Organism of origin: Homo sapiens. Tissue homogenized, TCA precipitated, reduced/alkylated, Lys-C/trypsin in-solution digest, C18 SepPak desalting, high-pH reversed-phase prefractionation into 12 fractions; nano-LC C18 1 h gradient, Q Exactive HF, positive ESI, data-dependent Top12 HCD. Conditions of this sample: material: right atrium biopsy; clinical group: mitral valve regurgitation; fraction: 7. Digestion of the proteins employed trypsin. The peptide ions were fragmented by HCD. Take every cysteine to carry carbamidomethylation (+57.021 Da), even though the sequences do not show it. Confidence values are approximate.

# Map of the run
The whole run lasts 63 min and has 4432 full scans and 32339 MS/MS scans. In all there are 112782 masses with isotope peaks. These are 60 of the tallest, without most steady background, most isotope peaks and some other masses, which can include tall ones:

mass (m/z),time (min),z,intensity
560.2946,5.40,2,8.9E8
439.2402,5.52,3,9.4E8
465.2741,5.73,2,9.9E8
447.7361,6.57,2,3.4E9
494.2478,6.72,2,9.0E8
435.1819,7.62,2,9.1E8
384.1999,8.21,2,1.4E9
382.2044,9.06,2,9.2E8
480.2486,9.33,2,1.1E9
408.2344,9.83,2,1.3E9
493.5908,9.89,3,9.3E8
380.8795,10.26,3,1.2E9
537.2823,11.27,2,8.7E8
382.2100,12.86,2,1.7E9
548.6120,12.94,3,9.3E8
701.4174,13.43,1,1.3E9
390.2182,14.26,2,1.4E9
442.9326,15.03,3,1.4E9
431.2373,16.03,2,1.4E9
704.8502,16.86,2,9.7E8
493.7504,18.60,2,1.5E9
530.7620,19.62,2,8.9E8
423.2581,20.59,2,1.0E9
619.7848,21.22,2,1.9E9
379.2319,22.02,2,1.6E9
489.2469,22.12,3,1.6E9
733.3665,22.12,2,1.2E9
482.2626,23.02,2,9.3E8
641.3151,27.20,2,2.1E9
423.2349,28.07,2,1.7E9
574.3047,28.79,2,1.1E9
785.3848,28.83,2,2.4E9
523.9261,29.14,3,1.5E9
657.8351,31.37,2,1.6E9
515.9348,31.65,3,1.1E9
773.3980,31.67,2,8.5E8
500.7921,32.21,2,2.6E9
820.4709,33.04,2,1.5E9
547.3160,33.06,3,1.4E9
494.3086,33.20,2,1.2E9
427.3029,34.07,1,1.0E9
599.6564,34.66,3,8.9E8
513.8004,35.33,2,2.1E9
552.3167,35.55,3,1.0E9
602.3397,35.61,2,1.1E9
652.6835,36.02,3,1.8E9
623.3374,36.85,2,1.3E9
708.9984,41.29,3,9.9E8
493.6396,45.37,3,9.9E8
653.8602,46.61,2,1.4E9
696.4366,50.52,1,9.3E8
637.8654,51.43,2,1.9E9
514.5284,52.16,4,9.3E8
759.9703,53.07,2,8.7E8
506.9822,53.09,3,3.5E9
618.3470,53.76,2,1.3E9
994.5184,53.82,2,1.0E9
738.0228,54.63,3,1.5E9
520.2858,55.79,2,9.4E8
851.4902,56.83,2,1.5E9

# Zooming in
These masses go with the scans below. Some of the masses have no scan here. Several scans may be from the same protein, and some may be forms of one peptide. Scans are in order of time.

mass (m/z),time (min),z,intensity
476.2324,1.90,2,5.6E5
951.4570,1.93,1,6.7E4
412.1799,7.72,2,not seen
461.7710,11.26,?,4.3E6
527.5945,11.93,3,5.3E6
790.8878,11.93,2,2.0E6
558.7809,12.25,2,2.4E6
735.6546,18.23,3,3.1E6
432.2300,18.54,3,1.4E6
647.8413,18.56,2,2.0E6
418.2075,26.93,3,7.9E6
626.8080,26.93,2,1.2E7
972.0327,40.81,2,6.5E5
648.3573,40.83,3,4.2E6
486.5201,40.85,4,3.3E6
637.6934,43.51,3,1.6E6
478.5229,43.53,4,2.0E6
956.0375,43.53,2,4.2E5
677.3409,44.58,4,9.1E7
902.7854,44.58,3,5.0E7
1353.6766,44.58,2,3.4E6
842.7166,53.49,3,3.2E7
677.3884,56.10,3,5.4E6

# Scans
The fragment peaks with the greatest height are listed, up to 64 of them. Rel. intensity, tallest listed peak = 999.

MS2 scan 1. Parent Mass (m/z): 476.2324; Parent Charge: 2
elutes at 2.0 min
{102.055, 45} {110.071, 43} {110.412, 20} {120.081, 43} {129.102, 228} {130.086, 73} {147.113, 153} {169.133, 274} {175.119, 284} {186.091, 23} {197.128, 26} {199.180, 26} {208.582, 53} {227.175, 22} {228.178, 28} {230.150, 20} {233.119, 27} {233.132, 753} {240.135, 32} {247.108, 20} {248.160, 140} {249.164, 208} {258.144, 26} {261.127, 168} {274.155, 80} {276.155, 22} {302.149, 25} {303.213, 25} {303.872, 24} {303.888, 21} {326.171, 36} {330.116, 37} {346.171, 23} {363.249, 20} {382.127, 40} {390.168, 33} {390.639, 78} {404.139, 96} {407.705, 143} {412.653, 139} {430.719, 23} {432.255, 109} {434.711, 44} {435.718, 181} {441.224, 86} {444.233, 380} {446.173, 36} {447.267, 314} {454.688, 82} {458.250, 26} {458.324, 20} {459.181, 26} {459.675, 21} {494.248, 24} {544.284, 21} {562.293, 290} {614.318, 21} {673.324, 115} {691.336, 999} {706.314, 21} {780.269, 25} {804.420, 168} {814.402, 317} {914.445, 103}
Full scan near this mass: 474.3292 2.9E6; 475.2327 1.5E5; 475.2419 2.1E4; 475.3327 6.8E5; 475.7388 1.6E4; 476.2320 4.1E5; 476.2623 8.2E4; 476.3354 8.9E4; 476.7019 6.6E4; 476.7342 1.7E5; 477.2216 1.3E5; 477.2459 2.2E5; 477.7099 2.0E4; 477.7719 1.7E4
Fragment assignments:
175.119,y1
303.213,y2
447.267,y4
562.293,y5
691.336,y6
346.171,y6 2+
804.420,y7
261.127,b2
390.168,b3
544.284,y5-H2O
673.324,y6-H2O
197.128,b2-CH4SO
326.171,b3-CH4SO
233.132,a2
444.233,precursor-CH4SO 2+
102.055,imm E
First choice: M(ox)IEDSGKR
Confidence in the match: firm, 99%

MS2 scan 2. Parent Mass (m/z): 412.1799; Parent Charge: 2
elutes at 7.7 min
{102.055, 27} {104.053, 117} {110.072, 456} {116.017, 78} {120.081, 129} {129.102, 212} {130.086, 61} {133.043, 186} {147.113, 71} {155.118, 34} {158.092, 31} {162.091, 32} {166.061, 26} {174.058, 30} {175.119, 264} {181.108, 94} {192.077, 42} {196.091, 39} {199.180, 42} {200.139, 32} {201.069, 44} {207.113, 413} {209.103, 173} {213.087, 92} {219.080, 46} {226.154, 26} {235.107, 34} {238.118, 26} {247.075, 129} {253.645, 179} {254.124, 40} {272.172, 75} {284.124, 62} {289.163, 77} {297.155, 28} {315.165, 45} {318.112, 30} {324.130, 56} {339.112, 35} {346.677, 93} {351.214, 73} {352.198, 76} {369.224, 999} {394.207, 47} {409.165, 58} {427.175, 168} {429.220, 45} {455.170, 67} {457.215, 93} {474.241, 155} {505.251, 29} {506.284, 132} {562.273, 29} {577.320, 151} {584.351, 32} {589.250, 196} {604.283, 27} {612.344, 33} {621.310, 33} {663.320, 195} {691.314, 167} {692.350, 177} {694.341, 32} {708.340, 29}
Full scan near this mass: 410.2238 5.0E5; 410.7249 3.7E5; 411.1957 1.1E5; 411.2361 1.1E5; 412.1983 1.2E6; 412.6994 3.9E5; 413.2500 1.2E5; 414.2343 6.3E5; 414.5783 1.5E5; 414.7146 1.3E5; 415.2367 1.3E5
Fragment assignments: -
First choice: none found
Seems to contain ions of: MDAHPPR, charge 2, m/z 412.20; its peaks: y1 175.119, b2 247.075, y2 272.172, b3 318.112, y3 369.224, b4 455.170, y4 506.284, y5 577.320, y6 692.350

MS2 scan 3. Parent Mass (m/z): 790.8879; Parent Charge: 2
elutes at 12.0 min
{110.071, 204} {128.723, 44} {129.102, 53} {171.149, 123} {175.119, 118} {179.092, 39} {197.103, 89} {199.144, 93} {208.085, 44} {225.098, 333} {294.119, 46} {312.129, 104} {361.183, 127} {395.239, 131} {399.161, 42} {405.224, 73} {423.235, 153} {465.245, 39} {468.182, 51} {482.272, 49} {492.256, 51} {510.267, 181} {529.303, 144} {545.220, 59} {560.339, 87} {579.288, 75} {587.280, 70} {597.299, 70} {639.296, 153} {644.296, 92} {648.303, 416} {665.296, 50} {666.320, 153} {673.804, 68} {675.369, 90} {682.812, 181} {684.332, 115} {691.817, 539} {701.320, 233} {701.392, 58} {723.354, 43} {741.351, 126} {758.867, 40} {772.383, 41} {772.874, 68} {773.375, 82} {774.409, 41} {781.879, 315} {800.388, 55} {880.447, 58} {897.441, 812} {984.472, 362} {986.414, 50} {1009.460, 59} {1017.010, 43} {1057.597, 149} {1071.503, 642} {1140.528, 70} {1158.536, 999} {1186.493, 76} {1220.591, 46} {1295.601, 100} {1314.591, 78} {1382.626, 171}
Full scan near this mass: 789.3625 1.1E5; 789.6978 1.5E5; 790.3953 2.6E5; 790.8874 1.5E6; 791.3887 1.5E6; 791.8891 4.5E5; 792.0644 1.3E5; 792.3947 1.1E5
Fragment assignments:
175.119,y1
361.183,y3
587.280,y5
644.296,y6
701.320,y7
800.388,y8
897.441,y9
984.472,y10
1071.503,y11
1158.536,y12
1295.601,y13
648.303,y13 2+
1382.626,y14
691.817,y14 2+
741.351,y15 2+
199.144,b2
423.235,b4
510.267,b5
597.299,b6
684.332,b7
880.447,b9
1220.591,b13
1140.528,y12-H2O
639.296,y13-H2O 2+
682.812,y14-H2O 2+
405.224,b4-H2O
492.256,b5-H2O
579.288,b6-H2O
666.320,b7-H2O
171.149,a2
395.239,a4
482.272,a5
781.879,precursor-H2O 2+
197.103,int SH-CO
225.098,int SH
294.119,int SHS-H2O
312.129,int SHS
399.161,int SHSS
110.071,imm H
First choice: VVSHSSSPVGGPEGER
Confidence in the match: firm, 99%

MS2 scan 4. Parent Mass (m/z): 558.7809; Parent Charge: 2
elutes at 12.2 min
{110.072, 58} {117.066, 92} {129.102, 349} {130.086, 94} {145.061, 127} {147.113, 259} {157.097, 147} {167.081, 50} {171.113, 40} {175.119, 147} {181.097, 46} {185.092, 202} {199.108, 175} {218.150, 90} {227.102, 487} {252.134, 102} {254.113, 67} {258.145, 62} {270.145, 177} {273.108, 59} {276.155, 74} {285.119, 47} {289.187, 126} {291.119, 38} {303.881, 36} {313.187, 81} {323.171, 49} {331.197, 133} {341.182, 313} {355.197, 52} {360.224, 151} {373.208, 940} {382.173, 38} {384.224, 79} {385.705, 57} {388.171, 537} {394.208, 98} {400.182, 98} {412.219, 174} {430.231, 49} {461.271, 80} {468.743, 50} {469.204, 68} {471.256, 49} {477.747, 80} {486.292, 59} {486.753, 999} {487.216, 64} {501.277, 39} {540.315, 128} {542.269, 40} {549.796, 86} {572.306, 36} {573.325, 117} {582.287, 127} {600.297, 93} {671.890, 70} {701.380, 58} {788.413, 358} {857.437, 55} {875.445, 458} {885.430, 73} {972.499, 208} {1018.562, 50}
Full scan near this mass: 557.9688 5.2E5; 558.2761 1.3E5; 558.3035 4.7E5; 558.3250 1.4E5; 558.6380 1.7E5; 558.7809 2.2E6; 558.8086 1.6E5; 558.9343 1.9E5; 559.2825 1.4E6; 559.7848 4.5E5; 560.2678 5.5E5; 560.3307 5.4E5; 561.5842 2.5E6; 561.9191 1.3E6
Fragment assignments:
147.113,y1
276.155,y2
373.208,y3
486.292,y4
573.325,y5
701.380,y6
788.413,y7
875.445,y8
972.499,y9
486.753,y9 2+
145.061,b2
129.102,y1-H2O
130.086,y1-NH3
258.145,y2-H2O
355.197,y3-H2O
385.705,y7-H2O 2+
857.437,y8-H2O
477.747,y9-H2O 2+
117.066,a2
157.097,int SP-CO
167.081,int SP-H2O
185.092,int SP
199.108,int PE-CO
227.102,int PE
400.182,int PSSQ
487.216,int PSSQS
600.297,int PSSQSI
First choice: GSPSSQSIPEK
Confidence in the match: firm, 99%

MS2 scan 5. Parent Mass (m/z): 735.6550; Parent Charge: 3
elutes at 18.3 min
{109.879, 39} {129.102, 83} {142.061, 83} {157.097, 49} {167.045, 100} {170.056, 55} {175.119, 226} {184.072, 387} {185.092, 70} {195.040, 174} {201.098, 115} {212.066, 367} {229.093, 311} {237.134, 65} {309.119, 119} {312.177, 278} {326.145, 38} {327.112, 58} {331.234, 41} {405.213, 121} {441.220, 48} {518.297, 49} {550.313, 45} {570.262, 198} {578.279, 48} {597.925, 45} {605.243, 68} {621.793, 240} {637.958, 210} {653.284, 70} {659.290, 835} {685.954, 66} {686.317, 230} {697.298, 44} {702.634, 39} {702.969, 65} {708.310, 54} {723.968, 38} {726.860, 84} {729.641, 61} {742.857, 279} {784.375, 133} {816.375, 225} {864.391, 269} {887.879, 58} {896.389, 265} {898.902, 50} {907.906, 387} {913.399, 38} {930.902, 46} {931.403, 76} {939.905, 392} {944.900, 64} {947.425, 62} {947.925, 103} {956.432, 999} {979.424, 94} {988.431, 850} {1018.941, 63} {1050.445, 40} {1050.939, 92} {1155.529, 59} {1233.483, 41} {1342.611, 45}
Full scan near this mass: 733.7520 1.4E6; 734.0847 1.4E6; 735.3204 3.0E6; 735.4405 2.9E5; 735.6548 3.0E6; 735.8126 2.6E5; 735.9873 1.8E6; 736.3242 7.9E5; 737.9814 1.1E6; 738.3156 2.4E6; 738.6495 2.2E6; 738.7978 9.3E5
Fragment assignments:
175.119,y1
312.177,y2
441.220,y3
570.262,y4
578.279,y9 2+
621.793,y10 2+
686.317,y11 2+
742.857,y12 2+
816.375,y13 2+
896.389,y14 2+
939.905,y15 2+
988.431,y16 2+
659.290,y16 3+
229.093,b2
326.145,b3
784.375,y13-CH4SO 2+
864.391,y14-CH4SO 2+
887.879,y14-NH3 2+
907.906,y15-CH4SO 2+
930.902,y15-H2O 2+
956.432,y16-CH4SO 2+
979.424,y16-H2O 2+
212.066,b2-NH3
309.119,b3-NH3
201.098,a2
729.641,precursor-NH3 3+
157.097,int PS-CO
185.092,int PS
605.243,int PSCM(ox)L
931.403,y15-H2O 2+ M+1
First choice: NNPSCM(ox)LESSNRLDEEHR at M+1
Confidence in the match: firm, 99%

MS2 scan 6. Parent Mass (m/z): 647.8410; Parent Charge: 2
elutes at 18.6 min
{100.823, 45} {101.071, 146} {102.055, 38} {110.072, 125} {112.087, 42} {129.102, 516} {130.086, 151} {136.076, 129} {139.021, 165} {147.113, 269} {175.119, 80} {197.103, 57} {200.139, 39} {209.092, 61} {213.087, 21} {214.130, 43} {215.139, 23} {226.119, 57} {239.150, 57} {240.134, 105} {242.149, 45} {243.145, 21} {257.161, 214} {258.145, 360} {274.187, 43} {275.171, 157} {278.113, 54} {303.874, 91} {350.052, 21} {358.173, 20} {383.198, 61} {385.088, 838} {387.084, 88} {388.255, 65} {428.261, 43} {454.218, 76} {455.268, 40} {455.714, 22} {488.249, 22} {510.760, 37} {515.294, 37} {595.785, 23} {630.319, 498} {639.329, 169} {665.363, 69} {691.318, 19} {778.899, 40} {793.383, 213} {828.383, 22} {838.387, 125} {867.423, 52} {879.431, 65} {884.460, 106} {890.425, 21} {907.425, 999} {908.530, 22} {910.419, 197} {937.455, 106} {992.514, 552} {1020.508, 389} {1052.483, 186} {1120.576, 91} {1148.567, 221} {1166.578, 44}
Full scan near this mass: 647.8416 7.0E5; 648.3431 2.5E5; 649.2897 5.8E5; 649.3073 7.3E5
Fragment assignments:
147.113,y1
275.171,y2
388.255,y3
665.363,y5
867.423,y7
214.130,b2
428.261,b4
515.294,b5
630.319,b6
793.383,b7
907.425,b8
454.218,b8 2+
1020.508,b9
510.760,b9 2+
1148.567,b10
129.102,y1-H2O
130.086,y1-NH3
257.161,y2-H2O
258.145,y2-NH3
197.103,b2-NH3
879.431,a8
992.514,a9
1120.576,a10
639.329,precursor-NH3 2+
215.139,int TL
242.149,int IQ
278.113,int YN
101.071,imm Q
112.087,imm R-NH3
136.076,imm Y
First choice: GRTLSDYNIQK
Confidence in the match: firm, 99%

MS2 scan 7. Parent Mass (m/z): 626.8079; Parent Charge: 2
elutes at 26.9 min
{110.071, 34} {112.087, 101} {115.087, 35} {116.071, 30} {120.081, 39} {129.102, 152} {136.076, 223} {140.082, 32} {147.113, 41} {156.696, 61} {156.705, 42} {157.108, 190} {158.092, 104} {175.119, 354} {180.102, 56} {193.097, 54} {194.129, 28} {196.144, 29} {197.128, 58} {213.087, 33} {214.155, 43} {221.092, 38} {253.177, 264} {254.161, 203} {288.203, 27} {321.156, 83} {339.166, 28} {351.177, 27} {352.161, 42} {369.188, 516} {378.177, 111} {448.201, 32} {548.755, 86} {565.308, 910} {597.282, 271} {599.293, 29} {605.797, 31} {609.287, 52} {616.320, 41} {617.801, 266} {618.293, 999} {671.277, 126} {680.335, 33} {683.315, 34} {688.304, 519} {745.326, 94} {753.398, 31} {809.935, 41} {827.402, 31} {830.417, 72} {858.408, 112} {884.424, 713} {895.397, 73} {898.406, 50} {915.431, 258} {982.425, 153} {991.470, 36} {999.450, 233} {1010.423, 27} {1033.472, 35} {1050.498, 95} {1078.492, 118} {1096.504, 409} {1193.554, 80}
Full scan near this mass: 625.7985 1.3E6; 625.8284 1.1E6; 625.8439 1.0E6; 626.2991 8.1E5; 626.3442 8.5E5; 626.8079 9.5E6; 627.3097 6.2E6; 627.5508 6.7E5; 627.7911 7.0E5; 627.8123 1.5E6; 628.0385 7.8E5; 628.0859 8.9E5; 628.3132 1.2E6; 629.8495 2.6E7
Fragment assignments:
175.119,y1
565.308,y5
680.335,y6
827.402,y7
884.424,y8
999.450,y9
1096.504,y10
548.755,y10 2+
254.161,b2
369.188,b3
688.304,b6
745.326,b7
858.408,b8
915.431,b9
1078.492,b10
157.108,y1-H2O
158.092,y1-NH3
321.156,y2-NH3
378.177,y3-NH3
982.425,y9-NH3
351.177,b3-H2O
352.161,b3-NH3
671.277,b6-NH3
898.406,b9-NH3
830.417,a8
1050.498,a10
617.801,precursor-H2O 2+
618.293,precursor-NH3 2+
193.097,int GY-CO
213.087,int PD
221.092,int GY
112.087,imm R-NH3
120.081,imm F
136.076,imm Y
First choice: RPDGFDGLGYR
Confidence in the match: firm, 99%

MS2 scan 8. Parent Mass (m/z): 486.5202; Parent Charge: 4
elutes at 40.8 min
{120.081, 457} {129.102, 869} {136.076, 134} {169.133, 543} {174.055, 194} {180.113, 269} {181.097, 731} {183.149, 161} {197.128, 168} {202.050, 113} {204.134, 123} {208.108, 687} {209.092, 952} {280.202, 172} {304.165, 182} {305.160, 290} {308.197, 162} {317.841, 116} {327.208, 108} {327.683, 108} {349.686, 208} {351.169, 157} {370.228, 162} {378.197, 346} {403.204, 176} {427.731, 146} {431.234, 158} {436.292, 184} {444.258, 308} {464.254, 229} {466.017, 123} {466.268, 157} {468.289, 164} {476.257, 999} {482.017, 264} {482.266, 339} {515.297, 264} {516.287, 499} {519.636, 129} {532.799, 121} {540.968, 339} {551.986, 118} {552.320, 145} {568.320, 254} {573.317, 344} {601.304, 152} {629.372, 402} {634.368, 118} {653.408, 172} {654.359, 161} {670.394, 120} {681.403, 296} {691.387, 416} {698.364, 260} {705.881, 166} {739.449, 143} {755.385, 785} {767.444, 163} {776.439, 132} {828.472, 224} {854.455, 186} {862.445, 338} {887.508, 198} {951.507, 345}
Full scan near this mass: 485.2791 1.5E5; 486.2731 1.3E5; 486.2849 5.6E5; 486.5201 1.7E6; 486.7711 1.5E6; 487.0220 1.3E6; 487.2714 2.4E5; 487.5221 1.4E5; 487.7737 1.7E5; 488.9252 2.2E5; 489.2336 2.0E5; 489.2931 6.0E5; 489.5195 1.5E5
Fragment assignments:
204.134,y2
351.169,y3
464.254,y4
698.364,y6
349.686,y6 2+
755.385,y7
378.197,y7 2+
854.455,y8
427.731,y8 2+
951.507,y9
476.257,y9 2+
317.841,y9 3+
532.799,y10 2+
705.881,y12 2+
540.968,y14 3+
573.317,y15 3+
129.102,y1-H2O
634.368,y6-CH4SO
691.387,y7-CH4SO
887.508,y9-CH4SO
444.258,y9-CH4SO 2+
208.108,b2-H2O
209.092,b2-NH3
305.160,b3-H2O
515.297,b5-H2O
862.445,b7-NH3
431.234,b7-H2O 2+
482.017,precursor-H2O 4+
482.266,precursor-NH3 4+
169.133,int PV-CO
197.128,int PV
308.197,int PPL
436.292,int PPLK
654.359,int PPLKW(diox)
670.394,int PLKW(diox)L
767.444,int PPLKW(diox)L
First choice: QPPPLKW(diox)LPVGPHIM(ox)GK
Confidence in the match: good, 85%

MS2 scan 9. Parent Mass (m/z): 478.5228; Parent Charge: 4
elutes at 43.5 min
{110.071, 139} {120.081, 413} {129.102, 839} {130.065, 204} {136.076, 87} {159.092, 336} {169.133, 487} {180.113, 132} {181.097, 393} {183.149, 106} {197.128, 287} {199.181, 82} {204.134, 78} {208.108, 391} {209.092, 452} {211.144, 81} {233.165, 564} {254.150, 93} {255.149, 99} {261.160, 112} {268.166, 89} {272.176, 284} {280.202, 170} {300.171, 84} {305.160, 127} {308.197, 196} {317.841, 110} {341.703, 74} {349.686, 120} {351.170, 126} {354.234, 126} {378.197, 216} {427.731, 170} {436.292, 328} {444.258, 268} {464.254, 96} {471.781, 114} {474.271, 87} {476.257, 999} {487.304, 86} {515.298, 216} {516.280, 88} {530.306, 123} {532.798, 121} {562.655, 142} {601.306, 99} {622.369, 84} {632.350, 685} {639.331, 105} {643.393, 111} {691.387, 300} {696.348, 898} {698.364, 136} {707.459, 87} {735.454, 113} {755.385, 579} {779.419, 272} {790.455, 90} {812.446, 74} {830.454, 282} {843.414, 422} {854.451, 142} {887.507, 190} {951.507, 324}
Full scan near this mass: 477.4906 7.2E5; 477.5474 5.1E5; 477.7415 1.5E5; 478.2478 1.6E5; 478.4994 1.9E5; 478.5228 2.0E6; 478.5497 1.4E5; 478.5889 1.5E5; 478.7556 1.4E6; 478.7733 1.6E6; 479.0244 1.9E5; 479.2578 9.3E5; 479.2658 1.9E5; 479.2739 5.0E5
Against scan 8, this peptide measures about 31.99 Da lighter. The peaks in common include scan 8's y7, y7 2+, y8, y8 2+, y9, y9 2+, y9 3+ and y10 2+. Shifted by that mass, divided by the ion's charge: scan 8's y14 3+ to 530.306, y15 3+ to 562.655.
Fragment assignments:
204.134,y2
351.170,y3
464.254,y4
601.306,y5
698.364,y6
349.686,y6 2+
755.385,y7
378.197,y7 2+
854.451,y8
427.731,y8 2+
951.507,y9
476.257,y9 2+
317.841,y9 3+
532.798,y10 2+
530.306,y14 3+
562.655,y15 3+
129.102,y1-H2O
691.387,y7-CH4SO
790.455,y8-CH4SO
887.507,y9-CH4SO
444.258,y9-CH4SO 2+
208.108,b2-H2O
209.092,b2-NH3
305.160,b3-H2O
515.298,b5-H2O
516.280,b5-NH3
643.393,b6-H2O
830.454,b7-NH3
471.781,b8-H2O 2+
254.150,int PVG
308.197,int PPL
436.292,int PPLK
622.369,int PPLKW
735.454,int PPLKWL
110.071,imm H
159.092,imm W
First choice: QPPPLKWLPVGPHIM(ox)GK
Confidence in the match: firm, 99%

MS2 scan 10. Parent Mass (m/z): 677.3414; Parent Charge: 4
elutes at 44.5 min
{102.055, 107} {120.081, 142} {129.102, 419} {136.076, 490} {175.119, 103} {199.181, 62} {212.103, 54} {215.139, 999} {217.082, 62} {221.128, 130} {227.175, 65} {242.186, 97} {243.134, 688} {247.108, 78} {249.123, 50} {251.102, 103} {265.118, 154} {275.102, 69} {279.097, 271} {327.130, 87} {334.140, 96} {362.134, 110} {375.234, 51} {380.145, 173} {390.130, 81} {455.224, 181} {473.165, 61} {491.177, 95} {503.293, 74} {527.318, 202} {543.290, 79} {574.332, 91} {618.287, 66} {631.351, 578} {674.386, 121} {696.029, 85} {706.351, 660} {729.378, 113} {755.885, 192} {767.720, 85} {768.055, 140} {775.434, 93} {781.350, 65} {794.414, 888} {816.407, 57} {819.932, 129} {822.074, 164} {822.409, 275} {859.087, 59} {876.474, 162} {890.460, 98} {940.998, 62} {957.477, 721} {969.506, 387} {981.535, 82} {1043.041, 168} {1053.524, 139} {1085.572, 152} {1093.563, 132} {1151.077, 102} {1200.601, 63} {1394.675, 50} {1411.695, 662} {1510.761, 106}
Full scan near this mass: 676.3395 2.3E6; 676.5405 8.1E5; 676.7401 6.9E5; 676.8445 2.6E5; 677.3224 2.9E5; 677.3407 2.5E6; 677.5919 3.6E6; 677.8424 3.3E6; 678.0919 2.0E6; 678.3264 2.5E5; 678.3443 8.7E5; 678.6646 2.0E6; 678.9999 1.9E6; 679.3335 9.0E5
Fragment assignments:
175.119,y1
375.234,y3
503.293,y4
574.332,y5
631.351,y6
794.414,y7
957.477,y8
1085.572,y9
543.290,y9 2+
1200.601,y10
1411.695,y12
706.351,y12 2+
1510.761,y13
755.885,y13 2+
819.932,y14 2+
876.474,y15 2+
940.998,y16 2+
969.506,y17 2+
1043.041,y18 2+
1093.563,y19 2+
729.378,y19 3+
1151.077,y20 2+
767.720,y20 3+
822.074,y21 3+
243.134,b2
1394.675,y12-NH3
215.139,a2
212.103,int PN
217.082,int DT
221.128,int TF-CO
242.186,int LK
249.123,int TF
251.102,int YD-CO
279.097,int YD
327.130,int PND
334.140,int FGE
362.134,int YDT-H2O
380.145,int YDT
455.224,int KYY
618.287,int PNDKY
781.350,int PNDKYY
102.055,imm E
120.081,imm F
136.076,imm Y
768.055,y20 3+ M+1
822.409,y21 3+ M+1
First choice: IEYDTFGELKVPNDKYYGAQTVR
Confidence in the match: firm, 99%

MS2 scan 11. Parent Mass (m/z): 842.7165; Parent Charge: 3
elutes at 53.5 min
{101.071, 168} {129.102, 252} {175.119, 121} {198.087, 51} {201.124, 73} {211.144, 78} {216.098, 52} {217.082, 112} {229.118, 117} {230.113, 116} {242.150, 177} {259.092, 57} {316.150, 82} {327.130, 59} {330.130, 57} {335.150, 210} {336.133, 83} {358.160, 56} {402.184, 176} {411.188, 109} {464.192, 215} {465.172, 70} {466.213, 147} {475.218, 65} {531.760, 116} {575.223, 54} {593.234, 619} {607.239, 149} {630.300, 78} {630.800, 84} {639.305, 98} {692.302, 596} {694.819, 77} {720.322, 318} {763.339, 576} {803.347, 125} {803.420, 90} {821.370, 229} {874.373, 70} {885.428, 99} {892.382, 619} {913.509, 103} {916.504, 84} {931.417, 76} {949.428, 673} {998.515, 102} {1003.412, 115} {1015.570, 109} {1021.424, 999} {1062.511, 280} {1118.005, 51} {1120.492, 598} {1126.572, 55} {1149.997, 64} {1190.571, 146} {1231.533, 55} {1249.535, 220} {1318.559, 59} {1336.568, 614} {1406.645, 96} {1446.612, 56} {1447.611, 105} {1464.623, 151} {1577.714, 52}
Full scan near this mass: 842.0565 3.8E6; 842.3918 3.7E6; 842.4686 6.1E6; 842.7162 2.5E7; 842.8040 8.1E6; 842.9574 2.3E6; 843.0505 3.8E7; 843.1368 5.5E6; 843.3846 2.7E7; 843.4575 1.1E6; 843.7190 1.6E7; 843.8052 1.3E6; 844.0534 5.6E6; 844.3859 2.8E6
Fragment assignments: -
First choice: none found

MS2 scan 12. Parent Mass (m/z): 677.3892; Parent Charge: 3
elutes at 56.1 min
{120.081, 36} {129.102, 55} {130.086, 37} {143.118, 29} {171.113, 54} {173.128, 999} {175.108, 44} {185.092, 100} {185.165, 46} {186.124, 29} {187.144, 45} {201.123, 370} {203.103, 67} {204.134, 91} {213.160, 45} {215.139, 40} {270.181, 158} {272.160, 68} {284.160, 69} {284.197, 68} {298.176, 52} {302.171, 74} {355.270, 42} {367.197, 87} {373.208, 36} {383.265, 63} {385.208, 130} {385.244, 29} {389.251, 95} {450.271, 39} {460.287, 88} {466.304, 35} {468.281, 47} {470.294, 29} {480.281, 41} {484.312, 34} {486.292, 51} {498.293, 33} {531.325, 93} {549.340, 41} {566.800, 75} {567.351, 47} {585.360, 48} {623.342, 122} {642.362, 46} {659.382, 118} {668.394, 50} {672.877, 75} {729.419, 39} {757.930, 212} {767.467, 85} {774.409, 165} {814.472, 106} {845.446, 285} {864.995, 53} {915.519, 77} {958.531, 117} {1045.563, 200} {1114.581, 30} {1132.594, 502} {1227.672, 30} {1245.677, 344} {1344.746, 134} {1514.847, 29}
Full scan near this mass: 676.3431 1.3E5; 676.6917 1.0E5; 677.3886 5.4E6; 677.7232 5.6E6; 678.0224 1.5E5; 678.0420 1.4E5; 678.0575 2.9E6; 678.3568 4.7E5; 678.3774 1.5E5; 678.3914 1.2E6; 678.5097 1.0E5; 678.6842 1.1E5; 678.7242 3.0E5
Fragment assignments:
204.134,y2
389.251,y4
460.287,y5
531.325,y6
659.382,y7
774.409,y8
845.446,y9
958.531,y10
1045.563,y11
1132.594,y12
566.800,y12 2+
1245.677,y13
623.342,y13 2+
1344.746,y14
672.877,y14 2+
729.419,y15 2+
1514.847,y16
757.930,y16 2+
814.472,y17 2+
864.995,y18 2+
915.519,y19 2+
201.123,b2
302.171,b3
129.102,y1-H2O
130.086,y1-NH3
186.124,y2-H2O
642.362,y7-NH3
1114.581,y12-H2O
1227.672,y13-H2O
284.160,b3-H2O
385.208,b4-H2O
498.293,b5-H2O
668.394,b7-H2O
767.467,b8-H2O
173.128,a2
143.118,int LG-CO
171.113,int LG
175.108,int TT-CO
185.092,int TT-H2O
185.165,int LV-CO
187.144,int LT-CO
203.103,int TT
213.160,int LV
215.139,int LT
270.181,int GLV
272.160,int TLG
284.197,int LGL
373.208,int TTLG
383.265,int LGLV
385.244,int TLGL
First choice: SLTTLGLVISSLADQAAGKGK
Confidence in the match: firm, 99%

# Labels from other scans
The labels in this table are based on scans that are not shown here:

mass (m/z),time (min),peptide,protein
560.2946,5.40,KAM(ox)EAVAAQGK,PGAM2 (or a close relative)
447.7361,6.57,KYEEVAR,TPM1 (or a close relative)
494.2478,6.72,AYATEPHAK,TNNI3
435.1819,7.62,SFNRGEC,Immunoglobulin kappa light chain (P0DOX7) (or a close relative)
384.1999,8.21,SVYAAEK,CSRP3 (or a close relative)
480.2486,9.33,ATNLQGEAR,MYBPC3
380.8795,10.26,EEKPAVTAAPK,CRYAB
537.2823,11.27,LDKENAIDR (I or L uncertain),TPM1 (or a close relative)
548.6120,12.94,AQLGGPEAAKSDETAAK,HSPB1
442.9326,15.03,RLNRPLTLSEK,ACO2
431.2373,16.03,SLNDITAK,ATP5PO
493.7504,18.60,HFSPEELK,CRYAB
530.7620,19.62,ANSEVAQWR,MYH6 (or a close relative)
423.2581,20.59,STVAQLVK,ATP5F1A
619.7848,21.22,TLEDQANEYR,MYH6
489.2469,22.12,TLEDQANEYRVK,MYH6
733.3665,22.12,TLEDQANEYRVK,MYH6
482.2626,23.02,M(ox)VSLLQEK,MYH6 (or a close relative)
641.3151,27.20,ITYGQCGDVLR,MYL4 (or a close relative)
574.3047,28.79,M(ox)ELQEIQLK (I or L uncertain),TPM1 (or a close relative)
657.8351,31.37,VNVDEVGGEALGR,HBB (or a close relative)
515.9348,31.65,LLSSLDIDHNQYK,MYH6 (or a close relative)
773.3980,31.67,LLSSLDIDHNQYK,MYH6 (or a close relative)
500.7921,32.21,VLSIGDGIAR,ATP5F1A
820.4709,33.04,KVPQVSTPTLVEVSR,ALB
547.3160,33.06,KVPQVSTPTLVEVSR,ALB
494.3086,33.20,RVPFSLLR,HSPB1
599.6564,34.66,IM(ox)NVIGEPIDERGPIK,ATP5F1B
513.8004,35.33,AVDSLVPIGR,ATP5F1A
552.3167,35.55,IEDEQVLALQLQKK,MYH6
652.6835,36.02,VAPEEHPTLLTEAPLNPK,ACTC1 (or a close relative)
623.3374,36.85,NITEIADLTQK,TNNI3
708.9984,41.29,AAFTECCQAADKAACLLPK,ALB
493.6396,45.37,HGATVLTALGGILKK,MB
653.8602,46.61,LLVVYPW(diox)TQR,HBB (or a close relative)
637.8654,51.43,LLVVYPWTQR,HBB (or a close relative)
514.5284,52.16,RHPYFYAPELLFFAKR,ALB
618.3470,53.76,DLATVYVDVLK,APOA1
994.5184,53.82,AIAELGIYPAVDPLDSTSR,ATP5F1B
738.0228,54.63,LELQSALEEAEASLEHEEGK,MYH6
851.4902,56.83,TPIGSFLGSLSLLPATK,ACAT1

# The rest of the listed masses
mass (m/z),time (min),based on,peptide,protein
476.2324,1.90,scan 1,M(ox)IEDSGKR,DTNA
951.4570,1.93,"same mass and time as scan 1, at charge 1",M(ox)IEDSGKR,DTNA
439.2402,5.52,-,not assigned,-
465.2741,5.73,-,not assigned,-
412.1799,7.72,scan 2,not assigned,-
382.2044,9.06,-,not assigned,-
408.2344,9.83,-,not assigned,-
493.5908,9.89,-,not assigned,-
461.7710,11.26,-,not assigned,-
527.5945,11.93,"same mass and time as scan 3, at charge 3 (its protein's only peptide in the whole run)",VVSHSSSPVGGPEGER,GPRIN3 (rests on one peptide)
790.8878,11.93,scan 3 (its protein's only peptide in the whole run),VVSHSSSPVGGPEGER,GPRIN3 (rests on one peptide)
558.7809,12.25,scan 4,GSPSSQSIPEK,KIF13A
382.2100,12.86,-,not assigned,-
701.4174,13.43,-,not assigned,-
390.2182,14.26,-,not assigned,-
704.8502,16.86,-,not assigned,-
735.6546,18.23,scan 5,NNPSCM(ox)LESSNRLDEEHR at M+1,DTNA
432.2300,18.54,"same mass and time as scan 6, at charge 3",GRTLSDYNIQK,RPS27A (or a close relative)
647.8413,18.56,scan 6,GRTLSDYNIQK,RPS27A (or a close relative)
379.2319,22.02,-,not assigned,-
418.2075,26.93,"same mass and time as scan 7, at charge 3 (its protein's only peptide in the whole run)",RPDGFDGLGYR,SLC25A46 (rests on one peptide)
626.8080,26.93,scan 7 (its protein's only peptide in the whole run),RPDGFDGLGYR,SLC25A46 (rests on one peptide)
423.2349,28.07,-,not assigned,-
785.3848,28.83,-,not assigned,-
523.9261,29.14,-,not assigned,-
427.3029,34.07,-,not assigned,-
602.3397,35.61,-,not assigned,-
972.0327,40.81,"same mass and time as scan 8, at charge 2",QPPPLKW(diox)LPVGPHIM(ox)GK,TMT1B
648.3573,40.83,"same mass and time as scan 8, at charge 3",QPPPLKW(diox)LPVGPHIM(ox)GK,TMT1B
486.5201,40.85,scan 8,QPPPLKW(diox)LPVGPHIM(ox)GK,TMT1B
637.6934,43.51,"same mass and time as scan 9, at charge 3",QPPPLKWLPVGPHIM(ox)GK,TMT1B
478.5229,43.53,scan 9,QPPPLKWLPVGPHIM(ox)GK,TMT1B
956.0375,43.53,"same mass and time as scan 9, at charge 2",QPPPLKWLPVGPHIM(ox)GK,TMT1B
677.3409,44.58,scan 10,IEYDTFGELKVPNDKYYGAQTVR,FH
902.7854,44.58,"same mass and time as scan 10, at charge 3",IEYDTFGELKVPNDKYYGAQTVR,FH
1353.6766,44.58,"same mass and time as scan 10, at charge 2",IEYDTFGELKVPNDKYYGAQTVR,FH
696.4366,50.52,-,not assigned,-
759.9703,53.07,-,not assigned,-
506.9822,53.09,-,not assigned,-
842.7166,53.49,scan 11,not assigned,-
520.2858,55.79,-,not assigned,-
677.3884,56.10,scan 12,SLTTLGLVISSLADQAAGKGK,KIF13A

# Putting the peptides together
- Scans 1 and 5: 2 peptides of Dystrobrevin alpha (DTNA, Q9Y4J8). These scans cover residues 1-8 and 418-435 of its 743 residues.
- Scans 4 and 12: 2 peptides of Kinesin-like protein KIF13A (KIF13A, Q9H1H9). These scans cover residues 278-298 and 1678-1688 of its 1805 residues.